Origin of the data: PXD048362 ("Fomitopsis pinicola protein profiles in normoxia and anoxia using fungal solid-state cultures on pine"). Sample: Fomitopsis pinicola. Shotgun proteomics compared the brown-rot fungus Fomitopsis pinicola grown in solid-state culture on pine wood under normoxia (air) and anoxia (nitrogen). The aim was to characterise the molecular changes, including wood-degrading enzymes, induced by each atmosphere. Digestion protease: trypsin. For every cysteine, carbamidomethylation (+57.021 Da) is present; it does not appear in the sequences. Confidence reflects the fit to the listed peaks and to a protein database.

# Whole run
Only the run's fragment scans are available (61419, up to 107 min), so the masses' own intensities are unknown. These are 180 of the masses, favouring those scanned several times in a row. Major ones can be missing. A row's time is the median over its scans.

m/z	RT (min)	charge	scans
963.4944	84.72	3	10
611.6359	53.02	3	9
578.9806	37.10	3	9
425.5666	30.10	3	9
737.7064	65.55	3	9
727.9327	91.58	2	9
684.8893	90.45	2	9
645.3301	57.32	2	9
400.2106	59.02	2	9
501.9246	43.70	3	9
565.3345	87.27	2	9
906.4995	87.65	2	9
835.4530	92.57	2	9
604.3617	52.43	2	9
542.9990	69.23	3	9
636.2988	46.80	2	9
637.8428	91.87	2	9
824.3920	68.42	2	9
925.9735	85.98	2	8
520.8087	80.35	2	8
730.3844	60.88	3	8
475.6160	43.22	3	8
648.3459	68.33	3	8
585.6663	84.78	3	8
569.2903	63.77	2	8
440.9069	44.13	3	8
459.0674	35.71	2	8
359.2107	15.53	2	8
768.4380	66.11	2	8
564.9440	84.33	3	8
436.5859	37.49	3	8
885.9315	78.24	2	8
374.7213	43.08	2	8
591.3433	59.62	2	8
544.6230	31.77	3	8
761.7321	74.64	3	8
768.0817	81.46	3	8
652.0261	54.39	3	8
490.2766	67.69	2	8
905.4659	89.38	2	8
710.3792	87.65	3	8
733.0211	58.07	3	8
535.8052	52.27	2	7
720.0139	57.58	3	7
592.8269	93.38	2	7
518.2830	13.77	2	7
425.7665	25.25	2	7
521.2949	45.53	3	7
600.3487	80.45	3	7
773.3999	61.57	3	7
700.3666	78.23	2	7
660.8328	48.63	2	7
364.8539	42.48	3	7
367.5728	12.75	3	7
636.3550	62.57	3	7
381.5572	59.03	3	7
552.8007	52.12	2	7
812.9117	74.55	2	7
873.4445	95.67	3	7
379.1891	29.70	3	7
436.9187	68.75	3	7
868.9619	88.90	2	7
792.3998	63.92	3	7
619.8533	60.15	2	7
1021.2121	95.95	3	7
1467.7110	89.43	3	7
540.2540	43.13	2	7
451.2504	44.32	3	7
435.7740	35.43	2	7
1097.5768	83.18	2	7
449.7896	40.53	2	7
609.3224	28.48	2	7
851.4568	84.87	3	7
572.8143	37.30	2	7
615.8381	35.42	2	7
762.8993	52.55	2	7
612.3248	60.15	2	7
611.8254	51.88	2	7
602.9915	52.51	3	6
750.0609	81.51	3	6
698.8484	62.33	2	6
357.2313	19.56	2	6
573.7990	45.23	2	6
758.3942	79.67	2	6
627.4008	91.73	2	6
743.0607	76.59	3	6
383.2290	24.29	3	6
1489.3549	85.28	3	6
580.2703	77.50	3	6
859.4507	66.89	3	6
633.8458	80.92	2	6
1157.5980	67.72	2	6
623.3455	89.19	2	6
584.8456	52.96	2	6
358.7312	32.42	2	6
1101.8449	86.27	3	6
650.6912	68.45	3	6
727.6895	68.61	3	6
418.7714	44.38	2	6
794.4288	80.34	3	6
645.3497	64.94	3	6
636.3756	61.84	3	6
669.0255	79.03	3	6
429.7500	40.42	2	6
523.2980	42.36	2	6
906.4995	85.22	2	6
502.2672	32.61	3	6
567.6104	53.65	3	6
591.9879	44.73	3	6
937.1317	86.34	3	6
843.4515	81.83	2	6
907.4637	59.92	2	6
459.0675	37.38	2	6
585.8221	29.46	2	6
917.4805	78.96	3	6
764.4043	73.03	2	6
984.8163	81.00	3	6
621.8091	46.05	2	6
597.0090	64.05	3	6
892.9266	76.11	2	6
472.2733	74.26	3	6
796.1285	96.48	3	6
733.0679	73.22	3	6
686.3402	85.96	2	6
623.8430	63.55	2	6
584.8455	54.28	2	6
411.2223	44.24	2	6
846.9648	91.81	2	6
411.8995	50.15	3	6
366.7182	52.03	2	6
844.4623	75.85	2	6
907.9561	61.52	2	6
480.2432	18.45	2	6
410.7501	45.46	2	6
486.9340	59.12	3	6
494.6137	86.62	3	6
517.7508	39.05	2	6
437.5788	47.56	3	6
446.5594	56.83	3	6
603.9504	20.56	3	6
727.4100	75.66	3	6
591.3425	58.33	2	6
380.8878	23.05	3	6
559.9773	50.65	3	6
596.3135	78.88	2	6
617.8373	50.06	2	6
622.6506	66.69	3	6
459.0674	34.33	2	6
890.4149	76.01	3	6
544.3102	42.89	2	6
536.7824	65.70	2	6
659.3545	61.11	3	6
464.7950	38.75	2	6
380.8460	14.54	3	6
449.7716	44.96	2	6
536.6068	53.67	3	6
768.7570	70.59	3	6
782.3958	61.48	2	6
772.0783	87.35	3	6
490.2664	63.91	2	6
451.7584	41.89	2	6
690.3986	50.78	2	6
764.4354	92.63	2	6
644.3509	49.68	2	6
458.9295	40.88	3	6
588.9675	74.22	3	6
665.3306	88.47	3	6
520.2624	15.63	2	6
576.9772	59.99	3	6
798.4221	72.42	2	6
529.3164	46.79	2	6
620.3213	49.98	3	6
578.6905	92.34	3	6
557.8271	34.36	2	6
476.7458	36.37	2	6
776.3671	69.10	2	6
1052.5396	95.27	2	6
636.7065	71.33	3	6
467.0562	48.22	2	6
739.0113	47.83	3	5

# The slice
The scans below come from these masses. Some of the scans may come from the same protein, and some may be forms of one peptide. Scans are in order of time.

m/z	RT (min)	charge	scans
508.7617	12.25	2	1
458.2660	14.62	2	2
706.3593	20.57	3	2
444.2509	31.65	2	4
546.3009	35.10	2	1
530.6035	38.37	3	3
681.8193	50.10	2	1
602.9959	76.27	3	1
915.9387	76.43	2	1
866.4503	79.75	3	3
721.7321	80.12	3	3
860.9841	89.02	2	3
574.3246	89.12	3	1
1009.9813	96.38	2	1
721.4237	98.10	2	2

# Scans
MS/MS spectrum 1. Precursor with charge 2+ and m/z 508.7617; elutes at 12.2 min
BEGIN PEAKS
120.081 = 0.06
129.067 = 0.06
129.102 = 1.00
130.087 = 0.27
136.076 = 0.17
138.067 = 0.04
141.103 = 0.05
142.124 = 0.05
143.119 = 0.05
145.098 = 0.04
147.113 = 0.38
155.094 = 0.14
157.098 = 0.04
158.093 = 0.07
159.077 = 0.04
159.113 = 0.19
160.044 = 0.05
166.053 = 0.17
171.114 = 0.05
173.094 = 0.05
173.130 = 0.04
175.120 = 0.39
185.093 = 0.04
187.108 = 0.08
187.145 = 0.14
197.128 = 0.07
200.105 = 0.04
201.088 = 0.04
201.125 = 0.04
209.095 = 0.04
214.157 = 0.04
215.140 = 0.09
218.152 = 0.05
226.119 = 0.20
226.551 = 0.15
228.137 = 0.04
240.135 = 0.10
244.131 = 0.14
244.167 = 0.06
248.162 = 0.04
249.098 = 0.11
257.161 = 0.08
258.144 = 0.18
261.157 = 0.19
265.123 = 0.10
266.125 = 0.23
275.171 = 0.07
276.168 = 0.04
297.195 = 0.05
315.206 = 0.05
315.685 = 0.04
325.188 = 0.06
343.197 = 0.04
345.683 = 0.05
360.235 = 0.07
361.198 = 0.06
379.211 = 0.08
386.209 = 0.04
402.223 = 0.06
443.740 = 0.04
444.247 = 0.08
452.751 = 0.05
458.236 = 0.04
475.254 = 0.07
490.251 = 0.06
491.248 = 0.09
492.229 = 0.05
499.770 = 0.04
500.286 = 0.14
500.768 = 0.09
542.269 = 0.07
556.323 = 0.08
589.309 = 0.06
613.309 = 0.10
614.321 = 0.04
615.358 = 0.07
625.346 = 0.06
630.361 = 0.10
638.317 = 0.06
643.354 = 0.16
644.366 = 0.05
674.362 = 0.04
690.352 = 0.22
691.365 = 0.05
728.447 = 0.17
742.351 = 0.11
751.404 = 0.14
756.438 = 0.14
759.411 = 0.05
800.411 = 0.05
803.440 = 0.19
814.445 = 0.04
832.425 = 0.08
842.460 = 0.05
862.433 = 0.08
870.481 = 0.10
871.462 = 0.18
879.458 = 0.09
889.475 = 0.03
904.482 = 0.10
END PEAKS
Proposed peptide: HQLYAEQK
Conf.: 0.99
Source protein: Fructose-bisphosphate aldolase (FOMPIDRAFT_1050906, S8FLI7, Fomitopsis schrenkii)
Fragment matches: y1+ 147.113, y2+ 275.171, y4+ 475.254, y5+ 638.317, y6+ 751.404, y7+ 879.458, b2+ 266.125, b3+ 379.211, b4+ 542.269, b5+ 613.309, b6+ 742.351, y1-H2O+ 129.102, y1-NH3+ 130.087, y2-H2O+ 257.161, y2-NH3+ 258.144, y3-H2O+ 386.209, y7-NH3+ 862.433, b2-NH3+ 249.098, b3-H2O+ 361.198, immonium Y 136.076

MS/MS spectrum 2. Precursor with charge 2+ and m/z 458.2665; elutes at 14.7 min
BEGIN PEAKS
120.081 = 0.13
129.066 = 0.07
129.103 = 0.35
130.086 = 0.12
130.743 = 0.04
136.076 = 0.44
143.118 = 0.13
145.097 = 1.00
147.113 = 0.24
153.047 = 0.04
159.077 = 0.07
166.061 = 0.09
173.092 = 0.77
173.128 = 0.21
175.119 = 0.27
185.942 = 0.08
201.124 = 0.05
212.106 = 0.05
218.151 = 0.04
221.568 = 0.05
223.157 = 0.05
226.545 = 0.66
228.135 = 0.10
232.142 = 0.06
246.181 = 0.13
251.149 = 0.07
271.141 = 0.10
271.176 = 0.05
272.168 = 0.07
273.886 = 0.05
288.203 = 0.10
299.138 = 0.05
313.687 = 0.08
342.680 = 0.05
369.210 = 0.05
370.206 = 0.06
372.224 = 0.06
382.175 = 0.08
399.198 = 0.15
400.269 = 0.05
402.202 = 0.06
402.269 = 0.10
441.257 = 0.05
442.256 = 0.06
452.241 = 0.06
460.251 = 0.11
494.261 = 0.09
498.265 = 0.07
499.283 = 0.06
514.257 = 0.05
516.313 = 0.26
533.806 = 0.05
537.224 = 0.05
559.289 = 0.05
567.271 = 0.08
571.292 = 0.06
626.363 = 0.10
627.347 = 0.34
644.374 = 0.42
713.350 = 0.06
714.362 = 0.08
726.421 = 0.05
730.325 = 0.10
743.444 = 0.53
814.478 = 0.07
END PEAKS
Proposed peptide: TAVQNGVVK
Conf.: 0.99
Source protein: Fructose-bisphosphate aldolase (FOMPIDRAFT_1050906, S8FLI7, Fomitopsis schrenkii)
Fragment matches: y1+ 147.113, y2+ 246.181, y4+ 402.269, y5+ 516.313, y6+ 644.374, y7+ 743.444, y7++ 372.224, y8+ 814.478, b2+ 173.092, b5+ 514.257, y1-H2O+ 129.103, y1-NH3+ 130.086, y5-NH3+ 499.283, y6-NH3+ 627.347, y7-NH3+ 726.421, a2+ 145.097, internal VQ 228.135, internal NGV 271.141, internal NGVV 370.206, internal VQNG 399.198

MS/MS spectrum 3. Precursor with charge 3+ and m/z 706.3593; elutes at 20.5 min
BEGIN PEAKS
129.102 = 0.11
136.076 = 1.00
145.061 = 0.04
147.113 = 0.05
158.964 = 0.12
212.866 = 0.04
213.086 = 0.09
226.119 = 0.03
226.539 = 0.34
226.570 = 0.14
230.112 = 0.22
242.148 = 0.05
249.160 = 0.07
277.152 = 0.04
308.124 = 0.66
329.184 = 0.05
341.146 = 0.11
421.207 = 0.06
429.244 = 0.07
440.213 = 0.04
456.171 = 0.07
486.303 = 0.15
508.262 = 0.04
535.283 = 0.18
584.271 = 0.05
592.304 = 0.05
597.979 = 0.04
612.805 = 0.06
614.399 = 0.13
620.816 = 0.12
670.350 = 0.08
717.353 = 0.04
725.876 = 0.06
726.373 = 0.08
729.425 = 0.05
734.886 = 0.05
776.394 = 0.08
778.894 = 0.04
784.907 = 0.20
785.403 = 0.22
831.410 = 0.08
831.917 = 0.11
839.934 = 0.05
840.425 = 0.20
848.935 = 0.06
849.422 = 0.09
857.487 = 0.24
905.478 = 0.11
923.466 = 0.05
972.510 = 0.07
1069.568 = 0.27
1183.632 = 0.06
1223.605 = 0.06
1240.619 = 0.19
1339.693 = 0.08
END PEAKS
Proposed peptide: SGYLQTQVGNPDGADKPNKK
Conf.: 0.99
Source protein: Fructose-bisphosphate aldolase (FOMPIDRAFT_1050906, S8FLI7, Fomitopsis schrenkii)
Fragment matches: y1+ 147.113, y4+ 486.303, y5+ 614.399, y6+ 729.425, y8+ 857.487, y8++ 429.244, y9+ 972.510, y10+ 1069.568, y10++ 535.283, y11++ 592.304, y12+ 1240.619, y12++ 620.816, y13+ 1339.693, y13++ 670.350, y15++ 784.907, y16++ 848.935, y17++ 905.478, b2+ 145.061, b3+ 308.124, b4+ 421.207, y1-H2O+ 129.102, y12-NH3+ 1223.605, y14-NH3++ 725.876, y15-NH3++ 776.394, y16-H2O++ 839.934, y16-NH3++ 840.425, internal PD 213.086, internal QT 230.112, internal LQ 242.148, internal TQV 329.184, internal PDGA 341.146, internal PDGAD 456.171, internal PDGADK 584.271, immonium Y 136.076, y14-NH3++ isotope 726.373, y15++ isotope 785.403

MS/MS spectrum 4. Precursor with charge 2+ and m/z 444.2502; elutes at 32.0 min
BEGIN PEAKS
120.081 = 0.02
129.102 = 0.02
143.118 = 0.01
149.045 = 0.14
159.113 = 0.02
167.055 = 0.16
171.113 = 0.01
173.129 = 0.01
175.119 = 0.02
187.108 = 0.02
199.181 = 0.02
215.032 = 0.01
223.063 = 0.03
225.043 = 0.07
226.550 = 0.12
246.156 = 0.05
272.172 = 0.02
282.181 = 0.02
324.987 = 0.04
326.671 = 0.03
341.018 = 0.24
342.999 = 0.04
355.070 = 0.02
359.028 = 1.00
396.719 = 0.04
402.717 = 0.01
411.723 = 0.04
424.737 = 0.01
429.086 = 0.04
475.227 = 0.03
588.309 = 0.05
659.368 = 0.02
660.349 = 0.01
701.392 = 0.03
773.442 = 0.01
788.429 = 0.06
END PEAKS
Proposed peptide: VSLLNDAR
Conf.: 0.70
Other contenders: VSLINDAR (confidence 0.20)
Leucine and isoleucine cannot be told apart here.
Source protein: tripeptidyl-peptidase II (FOMPIDRAFT_1023152, S8FJT9, Fomitopsis schrenkii)
Fragment matches, taking the likeliest candidate: y1+ 175.119, y2+ 246.156, y4+ 475.227, y5+ 588.309, y6+ 701.392, y7+ 788.429, b2+ 187.108, b3-H2O+ 282.181, a2+ 159.113

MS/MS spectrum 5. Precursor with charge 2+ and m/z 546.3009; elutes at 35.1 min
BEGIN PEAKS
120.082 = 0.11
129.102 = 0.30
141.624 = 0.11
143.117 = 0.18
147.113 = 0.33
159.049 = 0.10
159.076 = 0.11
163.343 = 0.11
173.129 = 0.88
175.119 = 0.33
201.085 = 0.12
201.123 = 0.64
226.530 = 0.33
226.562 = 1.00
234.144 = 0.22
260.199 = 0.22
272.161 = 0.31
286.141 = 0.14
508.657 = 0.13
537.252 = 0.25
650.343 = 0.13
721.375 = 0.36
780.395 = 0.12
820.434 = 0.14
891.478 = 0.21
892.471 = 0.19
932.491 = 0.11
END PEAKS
Proposed peptide: SLAVAITSDSK
Conf.: 0.99
Source protein: Fucose-specific lectin (FOMPIDRAFT_1039771, S8EI59, Fomitopsis schrenkii)
Fragment matches: y1+ 147.113, y2+ 234.144, y5+ 537.252, y6+ 650.343, y7+ 721.375, y8+ 820.434, y9+ 891.478, b2+ 201.123, b3+ 272.161, y1-H2O+ 129.102, a2+ 173.129

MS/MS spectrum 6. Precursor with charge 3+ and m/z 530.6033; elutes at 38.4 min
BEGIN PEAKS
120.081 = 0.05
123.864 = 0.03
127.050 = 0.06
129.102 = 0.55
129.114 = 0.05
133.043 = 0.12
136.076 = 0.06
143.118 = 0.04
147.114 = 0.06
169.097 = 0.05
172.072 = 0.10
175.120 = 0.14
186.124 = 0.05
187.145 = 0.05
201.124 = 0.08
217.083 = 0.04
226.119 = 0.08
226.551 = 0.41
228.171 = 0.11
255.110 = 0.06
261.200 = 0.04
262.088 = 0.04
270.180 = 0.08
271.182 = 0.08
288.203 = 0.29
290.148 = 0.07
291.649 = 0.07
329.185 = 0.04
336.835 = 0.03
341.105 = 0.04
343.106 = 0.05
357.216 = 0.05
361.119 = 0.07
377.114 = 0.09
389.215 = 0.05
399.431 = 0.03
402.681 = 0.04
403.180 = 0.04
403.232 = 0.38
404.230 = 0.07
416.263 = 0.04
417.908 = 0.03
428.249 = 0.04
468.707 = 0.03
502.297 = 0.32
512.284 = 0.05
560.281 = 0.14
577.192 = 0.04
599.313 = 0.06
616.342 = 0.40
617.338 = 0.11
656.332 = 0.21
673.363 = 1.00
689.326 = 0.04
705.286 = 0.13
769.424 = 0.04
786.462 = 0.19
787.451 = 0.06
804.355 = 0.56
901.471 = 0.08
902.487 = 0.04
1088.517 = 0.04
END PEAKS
Proposed peptide: VKEACTDLGNVDRL
Conf.: 0.98
Source protein: Fructose-bisphosphate aldolase (FOMPIDRAFT_1050906, S8FLI7, Fomitopsis schrenkii)
Fragment matches: y2+ 288.203, y3+ 403.232, y4+ 502.297, y5+ 616.342, y6+ 673.363, y8+ 901.471, b2+ 228.171, b3+ 357.216, b4+ 428.249, b6+ 689.326, b7+ 804.355, b7++ 402.681, b10+ 1088.517, y2-NH3+ 271.182, y5-NH3+ 599.313, y6-NH3+ 656.332, y7-NH3+ 769.424, internal GN 172.072, internal TD 217.083, internal CT 262.088, internal KEA 329.185, internal EAC-H2O 343.106, internal EAC 361.119, internal CTD 377.114, immonium R 129.114, immonium C(cam) 133.043, b7++ isotope 403.180

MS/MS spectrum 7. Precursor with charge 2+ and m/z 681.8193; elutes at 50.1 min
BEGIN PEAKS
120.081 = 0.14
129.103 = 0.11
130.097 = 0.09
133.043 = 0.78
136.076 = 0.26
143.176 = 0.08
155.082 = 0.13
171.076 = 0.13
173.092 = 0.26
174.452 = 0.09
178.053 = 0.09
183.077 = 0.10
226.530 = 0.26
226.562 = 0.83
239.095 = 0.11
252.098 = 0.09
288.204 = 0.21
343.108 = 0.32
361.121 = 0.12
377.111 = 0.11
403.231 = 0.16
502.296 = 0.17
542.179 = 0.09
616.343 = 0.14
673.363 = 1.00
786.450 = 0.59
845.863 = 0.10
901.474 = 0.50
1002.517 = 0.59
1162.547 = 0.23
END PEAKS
Compared with scan 6, this peptide measures about 227.16 Da lighter. Shared peaks include that scan's y2+, y3+, y4+, y5+, y6+ and y8+.
Proposed peptide: EACTDLGNVDRL
Conf.: 0.99
Source protein: Fructose-bisphosphate aldolase (FOMPIDRAFT_1050906, S8FLI7, Fomitopsis schrenkii)
Fragment matches: y2+ 288.204, y3+ 403.231, y4+ 502.296, y5+ 616.343, y6+ 673.363, y7+ 786.450, y8+ 901.474, y9+ 1002.517, y10+ 1162.547, b3+ 361.121, b2-H2O+ 183.077, b3-H2O+ 343.108, a2+ 173.092, internal CTD 377.111, immonium C(cam) 133.043

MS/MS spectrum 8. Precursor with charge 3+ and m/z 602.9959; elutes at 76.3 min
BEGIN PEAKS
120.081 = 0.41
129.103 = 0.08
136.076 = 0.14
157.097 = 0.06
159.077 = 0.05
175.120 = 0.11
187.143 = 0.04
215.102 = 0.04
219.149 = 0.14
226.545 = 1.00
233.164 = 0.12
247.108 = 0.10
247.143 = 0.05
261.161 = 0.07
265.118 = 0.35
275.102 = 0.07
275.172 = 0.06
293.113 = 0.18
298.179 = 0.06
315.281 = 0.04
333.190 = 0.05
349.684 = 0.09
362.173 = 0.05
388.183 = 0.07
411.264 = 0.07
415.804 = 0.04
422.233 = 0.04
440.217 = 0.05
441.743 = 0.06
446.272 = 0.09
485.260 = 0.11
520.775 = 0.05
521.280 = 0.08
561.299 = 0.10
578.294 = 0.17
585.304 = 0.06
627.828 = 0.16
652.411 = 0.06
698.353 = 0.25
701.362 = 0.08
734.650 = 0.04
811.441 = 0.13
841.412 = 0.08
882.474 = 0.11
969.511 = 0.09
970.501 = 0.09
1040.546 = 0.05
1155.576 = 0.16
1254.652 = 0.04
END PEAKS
Proposed peptide: SPIIIQVSQGGAAYFAGK
Conf.: 0.90
Source protein: Fructose-bisphosphate aldolase (FOMPIDRAFT_1050906, S8FLI7, Fomitopsis schrenkii)
Fragment matches: y3+ 275.172, y4+ 422.233, y5+ 585.304, y9+ 841.412, y12+ 1155.576, y12++ 578.294, b3+ 298.179, b4+ 411.264, b6+ 652.411, y1-H2O+ 129.103, a2+ 157.097, immonium F 120.081, immonium Y 136.076

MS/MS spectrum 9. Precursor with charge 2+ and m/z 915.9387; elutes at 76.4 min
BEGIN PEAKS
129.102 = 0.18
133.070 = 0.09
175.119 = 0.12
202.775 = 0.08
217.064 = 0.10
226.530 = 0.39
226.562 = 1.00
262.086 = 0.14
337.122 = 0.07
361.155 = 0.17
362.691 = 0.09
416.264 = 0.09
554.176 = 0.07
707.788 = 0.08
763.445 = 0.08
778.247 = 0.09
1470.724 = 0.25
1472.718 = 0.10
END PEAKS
Proposed peptide: M[Oxidation]NVDTDTQFAYLAGIR
Conf.: 0.90
Source protein: Fructose-bisphosphate aldolase (FOMPIDRAFT_1050906, S8FLI7, Fomitopsis schrenkii)
Fragment matches: y1+ 175.119, y4+ 416.264, y7+ 763.445, y13+ 1470.724, b2+ 262.086, b3+ 361.155

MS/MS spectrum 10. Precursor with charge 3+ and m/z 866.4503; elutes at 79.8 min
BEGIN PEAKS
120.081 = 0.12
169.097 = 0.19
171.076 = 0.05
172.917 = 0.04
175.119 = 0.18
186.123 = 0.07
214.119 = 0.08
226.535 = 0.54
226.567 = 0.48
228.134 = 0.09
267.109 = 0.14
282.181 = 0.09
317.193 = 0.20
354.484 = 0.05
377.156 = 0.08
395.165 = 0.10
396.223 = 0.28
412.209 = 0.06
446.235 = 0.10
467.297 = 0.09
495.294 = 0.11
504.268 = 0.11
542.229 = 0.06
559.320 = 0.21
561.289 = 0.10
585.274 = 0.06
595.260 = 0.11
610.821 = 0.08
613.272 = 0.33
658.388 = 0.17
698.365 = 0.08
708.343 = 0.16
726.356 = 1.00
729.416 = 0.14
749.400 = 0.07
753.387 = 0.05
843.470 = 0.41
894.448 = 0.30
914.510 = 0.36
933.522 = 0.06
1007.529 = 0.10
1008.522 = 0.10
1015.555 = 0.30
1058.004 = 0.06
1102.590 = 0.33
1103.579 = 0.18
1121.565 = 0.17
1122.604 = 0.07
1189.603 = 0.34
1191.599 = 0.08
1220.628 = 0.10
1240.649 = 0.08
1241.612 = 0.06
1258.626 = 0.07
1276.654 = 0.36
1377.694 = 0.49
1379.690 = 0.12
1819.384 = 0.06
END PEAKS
Proposed peptide: EHQFAIPAINVTSSSTANAVLEAAR
Conf.: 0.99
Source protein: Fructose-bisphosphate aldolase (FOMPIDRAFT_1050906, S8FLI7, Fomitopsis schrenkii)
Fragment matches: y1+ 175.119, y3+ 317.193, y4+ 446.235, y5+ 559.320, y6+ 658.388, y7+ 729.416, y8+ 843.470, y9+ 914.510, y10+ 1015.555, y11+ 1102.590, y12+ 1189.603, y13+ 1276.654, y14+ 1377.694, b2+ 267.109, b3+ 395.165, b4+ 542.229, b5+ 613.272, b6+ 726.356, b7++ 412.209, b8+ 894.448, b9+ 1007.529, b9++ 504.268, b10+ 1121.565, b10++ 561.289, b11+ 1220.628, b11++ 610.821, y13-H2O+ 1258.626, b3-H2O+ 377.156, b5-H2O+ 595.260, b6-H2O+ 708.343, b10-H2O+ 1103.579, a5+ 585.274, a6+ 698.365, internal PA 169.097, internal NV-CO 186.123, internal NV 214.119, internal IN 228.134, internal AIP 282.181, internal PAIN 396.223, internal PAINV 495.294, immonium F 120.081

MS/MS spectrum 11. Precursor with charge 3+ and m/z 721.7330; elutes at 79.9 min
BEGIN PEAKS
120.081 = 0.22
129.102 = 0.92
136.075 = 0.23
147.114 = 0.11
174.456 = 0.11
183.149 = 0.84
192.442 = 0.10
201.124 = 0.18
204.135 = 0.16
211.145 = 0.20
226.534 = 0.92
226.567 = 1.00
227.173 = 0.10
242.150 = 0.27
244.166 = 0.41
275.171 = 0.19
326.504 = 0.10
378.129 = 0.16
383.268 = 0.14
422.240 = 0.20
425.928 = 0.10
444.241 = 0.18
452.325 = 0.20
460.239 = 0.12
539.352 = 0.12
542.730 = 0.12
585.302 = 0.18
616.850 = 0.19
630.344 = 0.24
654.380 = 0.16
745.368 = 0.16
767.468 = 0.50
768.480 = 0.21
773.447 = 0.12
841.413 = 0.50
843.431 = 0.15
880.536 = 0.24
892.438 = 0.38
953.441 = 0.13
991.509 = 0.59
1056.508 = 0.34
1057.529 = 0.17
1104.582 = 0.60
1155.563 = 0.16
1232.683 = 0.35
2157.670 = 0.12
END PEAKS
Against scan 8, the neutral mass is about 356.21 Da heavier. Shared peaks include scan 8's y3+, y4+, y5+, y9+ and y12+. Moved by the same mass: scan 8's b3+ to 654.380 (b6+ here), b4+ to 767.468 (b7+ here).
Proposed peptide: DIKSPIIIQVSQGGAAYFAGK
Conf.: 0.99
Source protein: Fructose-bisphosphate aldolase (FOMPIDRAFT_1050906, S8FLI7, Fomitopsis schrenkii)
Fragment matches: y1+ 147.114, y2+ 204.135, y3+ 275.171, y4+ 422.240, y5+ 585.302, y9+ 841.413, y11+ 1056.508, y12+ 1155.563, b4+ 444.241, b6+ 654.380, b7+ 767.468, b8+ 880.536, y1-H2O+ 129.102, a2+ 201.124, immonium F 120.081, immonium Y 136.075

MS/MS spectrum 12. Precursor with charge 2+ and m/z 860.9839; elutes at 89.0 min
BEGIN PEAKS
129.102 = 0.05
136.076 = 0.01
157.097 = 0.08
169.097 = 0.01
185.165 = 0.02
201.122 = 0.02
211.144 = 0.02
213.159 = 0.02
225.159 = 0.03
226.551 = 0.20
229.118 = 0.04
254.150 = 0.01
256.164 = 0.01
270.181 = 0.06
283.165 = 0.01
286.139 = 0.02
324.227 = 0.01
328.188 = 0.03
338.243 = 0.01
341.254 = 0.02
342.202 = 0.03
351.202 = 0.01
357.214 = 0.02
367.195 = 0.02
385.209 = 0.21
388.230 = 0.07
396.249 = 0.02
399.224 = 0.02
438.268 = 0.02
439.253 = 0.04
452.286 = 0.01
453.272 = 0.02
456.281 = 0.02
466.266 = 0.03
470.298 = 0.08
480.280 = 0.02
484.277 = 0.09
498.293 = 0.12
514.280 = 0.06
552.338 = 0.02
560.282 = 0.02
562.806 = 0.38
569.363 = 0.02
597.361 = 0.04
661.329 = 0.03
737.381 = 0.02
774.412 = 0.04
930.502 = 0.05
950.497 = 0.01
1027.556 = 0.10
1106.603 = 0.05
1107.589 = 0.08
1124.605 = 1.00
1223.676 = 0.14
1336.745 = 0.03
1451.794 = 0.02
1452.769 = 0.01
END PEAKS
Proposed peptide: GVLDIVPPGVLTGDNVR
Conf.: 0.99
Source protein: Fructose-bisphosphate aldolase (FOMPIDRAFT_1050906, S8FLI7, Fomitopsis schrenkii)
Fragment matches: y3+ 388.230, y5+ 560.282, y6+ 661.329, y7+ 774.412, y9+ 930.502, y10+ 1027.556, y10++ 514.280, y11+ 1124.605, y11++ 562.806, y12+ 1223.676, y14+ 1451.794, b2+ 157.097, b3+ 270.181, b4+ 385.209, b5+ 498.293, b6+ 597.361, y11-H2O+ 1106.603, y11-NH3+ 1107.589, b4-H2O+ 367.195, b5-H2O+ 480.280, a2+ 129.102, a4+ 357.214, a5+ 470.298, a6+ 569.363, internal VL-CO 185.165, internal LD-CO 201.122, internal VL 213.159, internal LD 229.118, internal PGV 254.150, internal VLD 328.188, internal LDI 342.202, internal VPPG 351.202

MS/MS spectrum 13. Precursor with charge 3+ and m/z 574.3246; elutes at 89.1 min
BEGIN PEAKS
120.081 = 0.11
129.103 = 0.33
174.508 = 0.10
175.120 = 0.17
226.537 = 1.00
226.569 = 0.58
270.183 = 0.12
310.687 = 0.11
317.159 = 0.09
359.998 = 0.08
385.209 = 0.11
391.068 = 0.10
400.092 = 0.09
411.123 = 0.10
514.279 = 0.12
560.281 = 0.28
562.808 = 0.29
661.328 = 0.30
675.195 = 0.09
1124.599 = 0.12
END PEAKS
The same neutral mass as scan 12, in a different charge state and at about the same time. Recurring here: that scan's b3+, b4+, y5+, y6+, y10++, y11+ and y11++.
Proposed peptide: GVLDIVPPGVLTGDNVR
Conf.: 0.90
Source protein: Fructose-bisphosphate aldolase (FOMPIDRAFT_1050906, S8FLI7, Fomitopsis schrenkii)
Fragment matches: y1+ 175.120, y5+ 560.281, y6+ 661.328, y10++ 514.279, y11+ 1124.599, y11++ 562.808, b3+ 270.183, b4+ 385.209, a2+ 129.103

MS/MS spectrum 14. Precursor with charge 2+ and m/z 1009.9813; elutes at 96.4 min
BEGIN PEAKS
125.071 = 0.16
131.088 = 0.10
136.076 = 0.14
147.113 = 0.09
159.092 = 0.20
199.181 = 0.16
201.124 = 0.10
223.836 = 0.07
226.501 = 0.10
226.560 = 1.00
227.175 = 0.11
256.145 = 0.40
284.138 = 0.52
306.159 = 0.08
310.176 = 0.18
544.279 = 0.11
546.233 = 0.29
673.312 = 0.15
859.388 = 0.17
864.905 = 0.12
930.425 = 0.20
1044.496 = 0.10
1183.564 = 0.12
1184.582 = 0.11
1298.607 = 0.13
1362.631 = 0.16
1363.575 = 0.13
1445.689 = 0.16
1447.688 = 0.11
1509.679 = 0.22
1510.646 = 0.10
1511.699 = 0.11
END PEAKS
Proposed peptide: LLPWFDGM[Oxidation]LAADEAYYK
Conf.: 0.99
Source protein: Fructose-bisphosphate aldolase (FOMPIDRAFT_1050906, S8FLI7, Fomitopsis schrenkii)
Fragment matches: y1+ 147.113, y2+ 310.176, y4+ 544.279, y5+ 673.312, y7+ 859.388, y8+ 930.425, y13+ 1509.679, b2+ 227.175, y11-CH4SO+ 1183.564, a2+ 199.181, internal PWFD 546.233, immonium Y 136.076, immonium W 159.092

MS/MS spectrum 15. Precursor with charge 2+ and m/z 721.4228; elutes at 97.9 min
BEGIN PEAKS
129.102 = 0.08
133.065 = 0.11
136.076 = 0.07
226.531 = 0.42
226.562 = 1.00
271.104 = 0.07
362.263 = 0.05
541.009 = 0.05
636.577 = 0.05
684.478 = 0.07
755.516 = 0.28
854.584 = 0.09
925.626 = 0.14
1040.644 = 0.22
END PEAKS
Proposed peptide: GSSGIDAVAILAVLR
Conf.: 0.90
Source protein: Nudix hydrolase domain-containing protein (FOMPIDRAFT_1029593, S8EF39, Fomitopsis schrenkii)
Fragment matches: y6+ 684.478, y7+ 755.516, y8+ 854.584, y9+ 925.626, y10+ 1040.644, b4-H2O+ 271.104

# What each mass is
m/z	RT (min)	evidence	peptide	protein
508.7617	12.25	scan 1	HQLYAEQK	Fructose-bisphosphate aldolase (S8FLI7)
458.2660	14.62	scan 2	TAVQNGVVK	Fructose-bisphosphate aldolase (S8FLI7)
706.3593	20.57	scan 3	SGYLQTQVGNPDGADKPNKK	Fructose-bisphosphate aldolase (S8FLI7)
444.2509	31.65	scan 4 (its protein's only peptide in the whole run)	VSLLNDAR (I or L uncertain)	tripeptidyl-peptidase II (S8FJT9) (rests on one peptide)
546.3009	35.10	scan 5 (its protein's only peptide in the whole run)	SLAVAITSDSK	Fucose-specific lectin (S8EI59) (rests on one peptide)
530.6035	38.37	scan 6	VKEACTDLGNVDRL	Fructose-bisphosphate aldolase (S8FLI7)
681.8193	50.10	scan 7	EACTDLGNVDRL	Fructose-bisphosphate aldolase (S8FLI7)
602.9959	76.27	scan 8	SPIIIQVSQGGAAYFAGK	Fructose-bisphosphate aldolase (S8FLI7)
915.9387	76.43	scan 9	M[Oxidation]NVDTDTQFAYLAGIR	Fructose-bisphosphate aldolase (S8FLI7)
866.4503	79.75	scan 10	EHQFAIPAINVTSSSTANAVLEAAR	Fructose-bisphosphate aldolase (S8FLI7)
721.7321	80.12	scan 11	DIKSPIIIQVSQGGAAYFAGK	Fructose-bisphosphate aldolase (S8FLI7)
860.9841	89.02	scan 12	GVLDIVPPGVLTGDNVR	Fructose-bisphosphate aldolase (S8FLI7)
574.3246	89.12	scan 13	GVLDIVPPGVLTGDNVR	Fructose-bisphosphate aldolase (S8FLI7)
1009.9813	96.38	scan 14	LLPWFDGM[Oxidation]LAADEAYYK	Fructose-bisphosphate aldolase (S8FLI7)
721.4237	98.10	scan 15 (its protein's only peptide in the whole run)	GSSGIDAVAILAVLR	Nudix hydrolase domain-containing protein (S8EF39) (rests on one peptide)

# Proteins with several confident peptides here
- Scans 1, 2, 3, 6, 7, 8, 9, 10, 11, 12, 13 and 14: 11 peptides of Fructose-bisphosphate aldolase (FOMPIDRAFT_1050906, S8FLI7, Fomitopsis schrenkii). These scans cover residues 2-18, 26-71, 114-130, 243-250, 274-298, 305-324 and 343-356 of its 356 residues.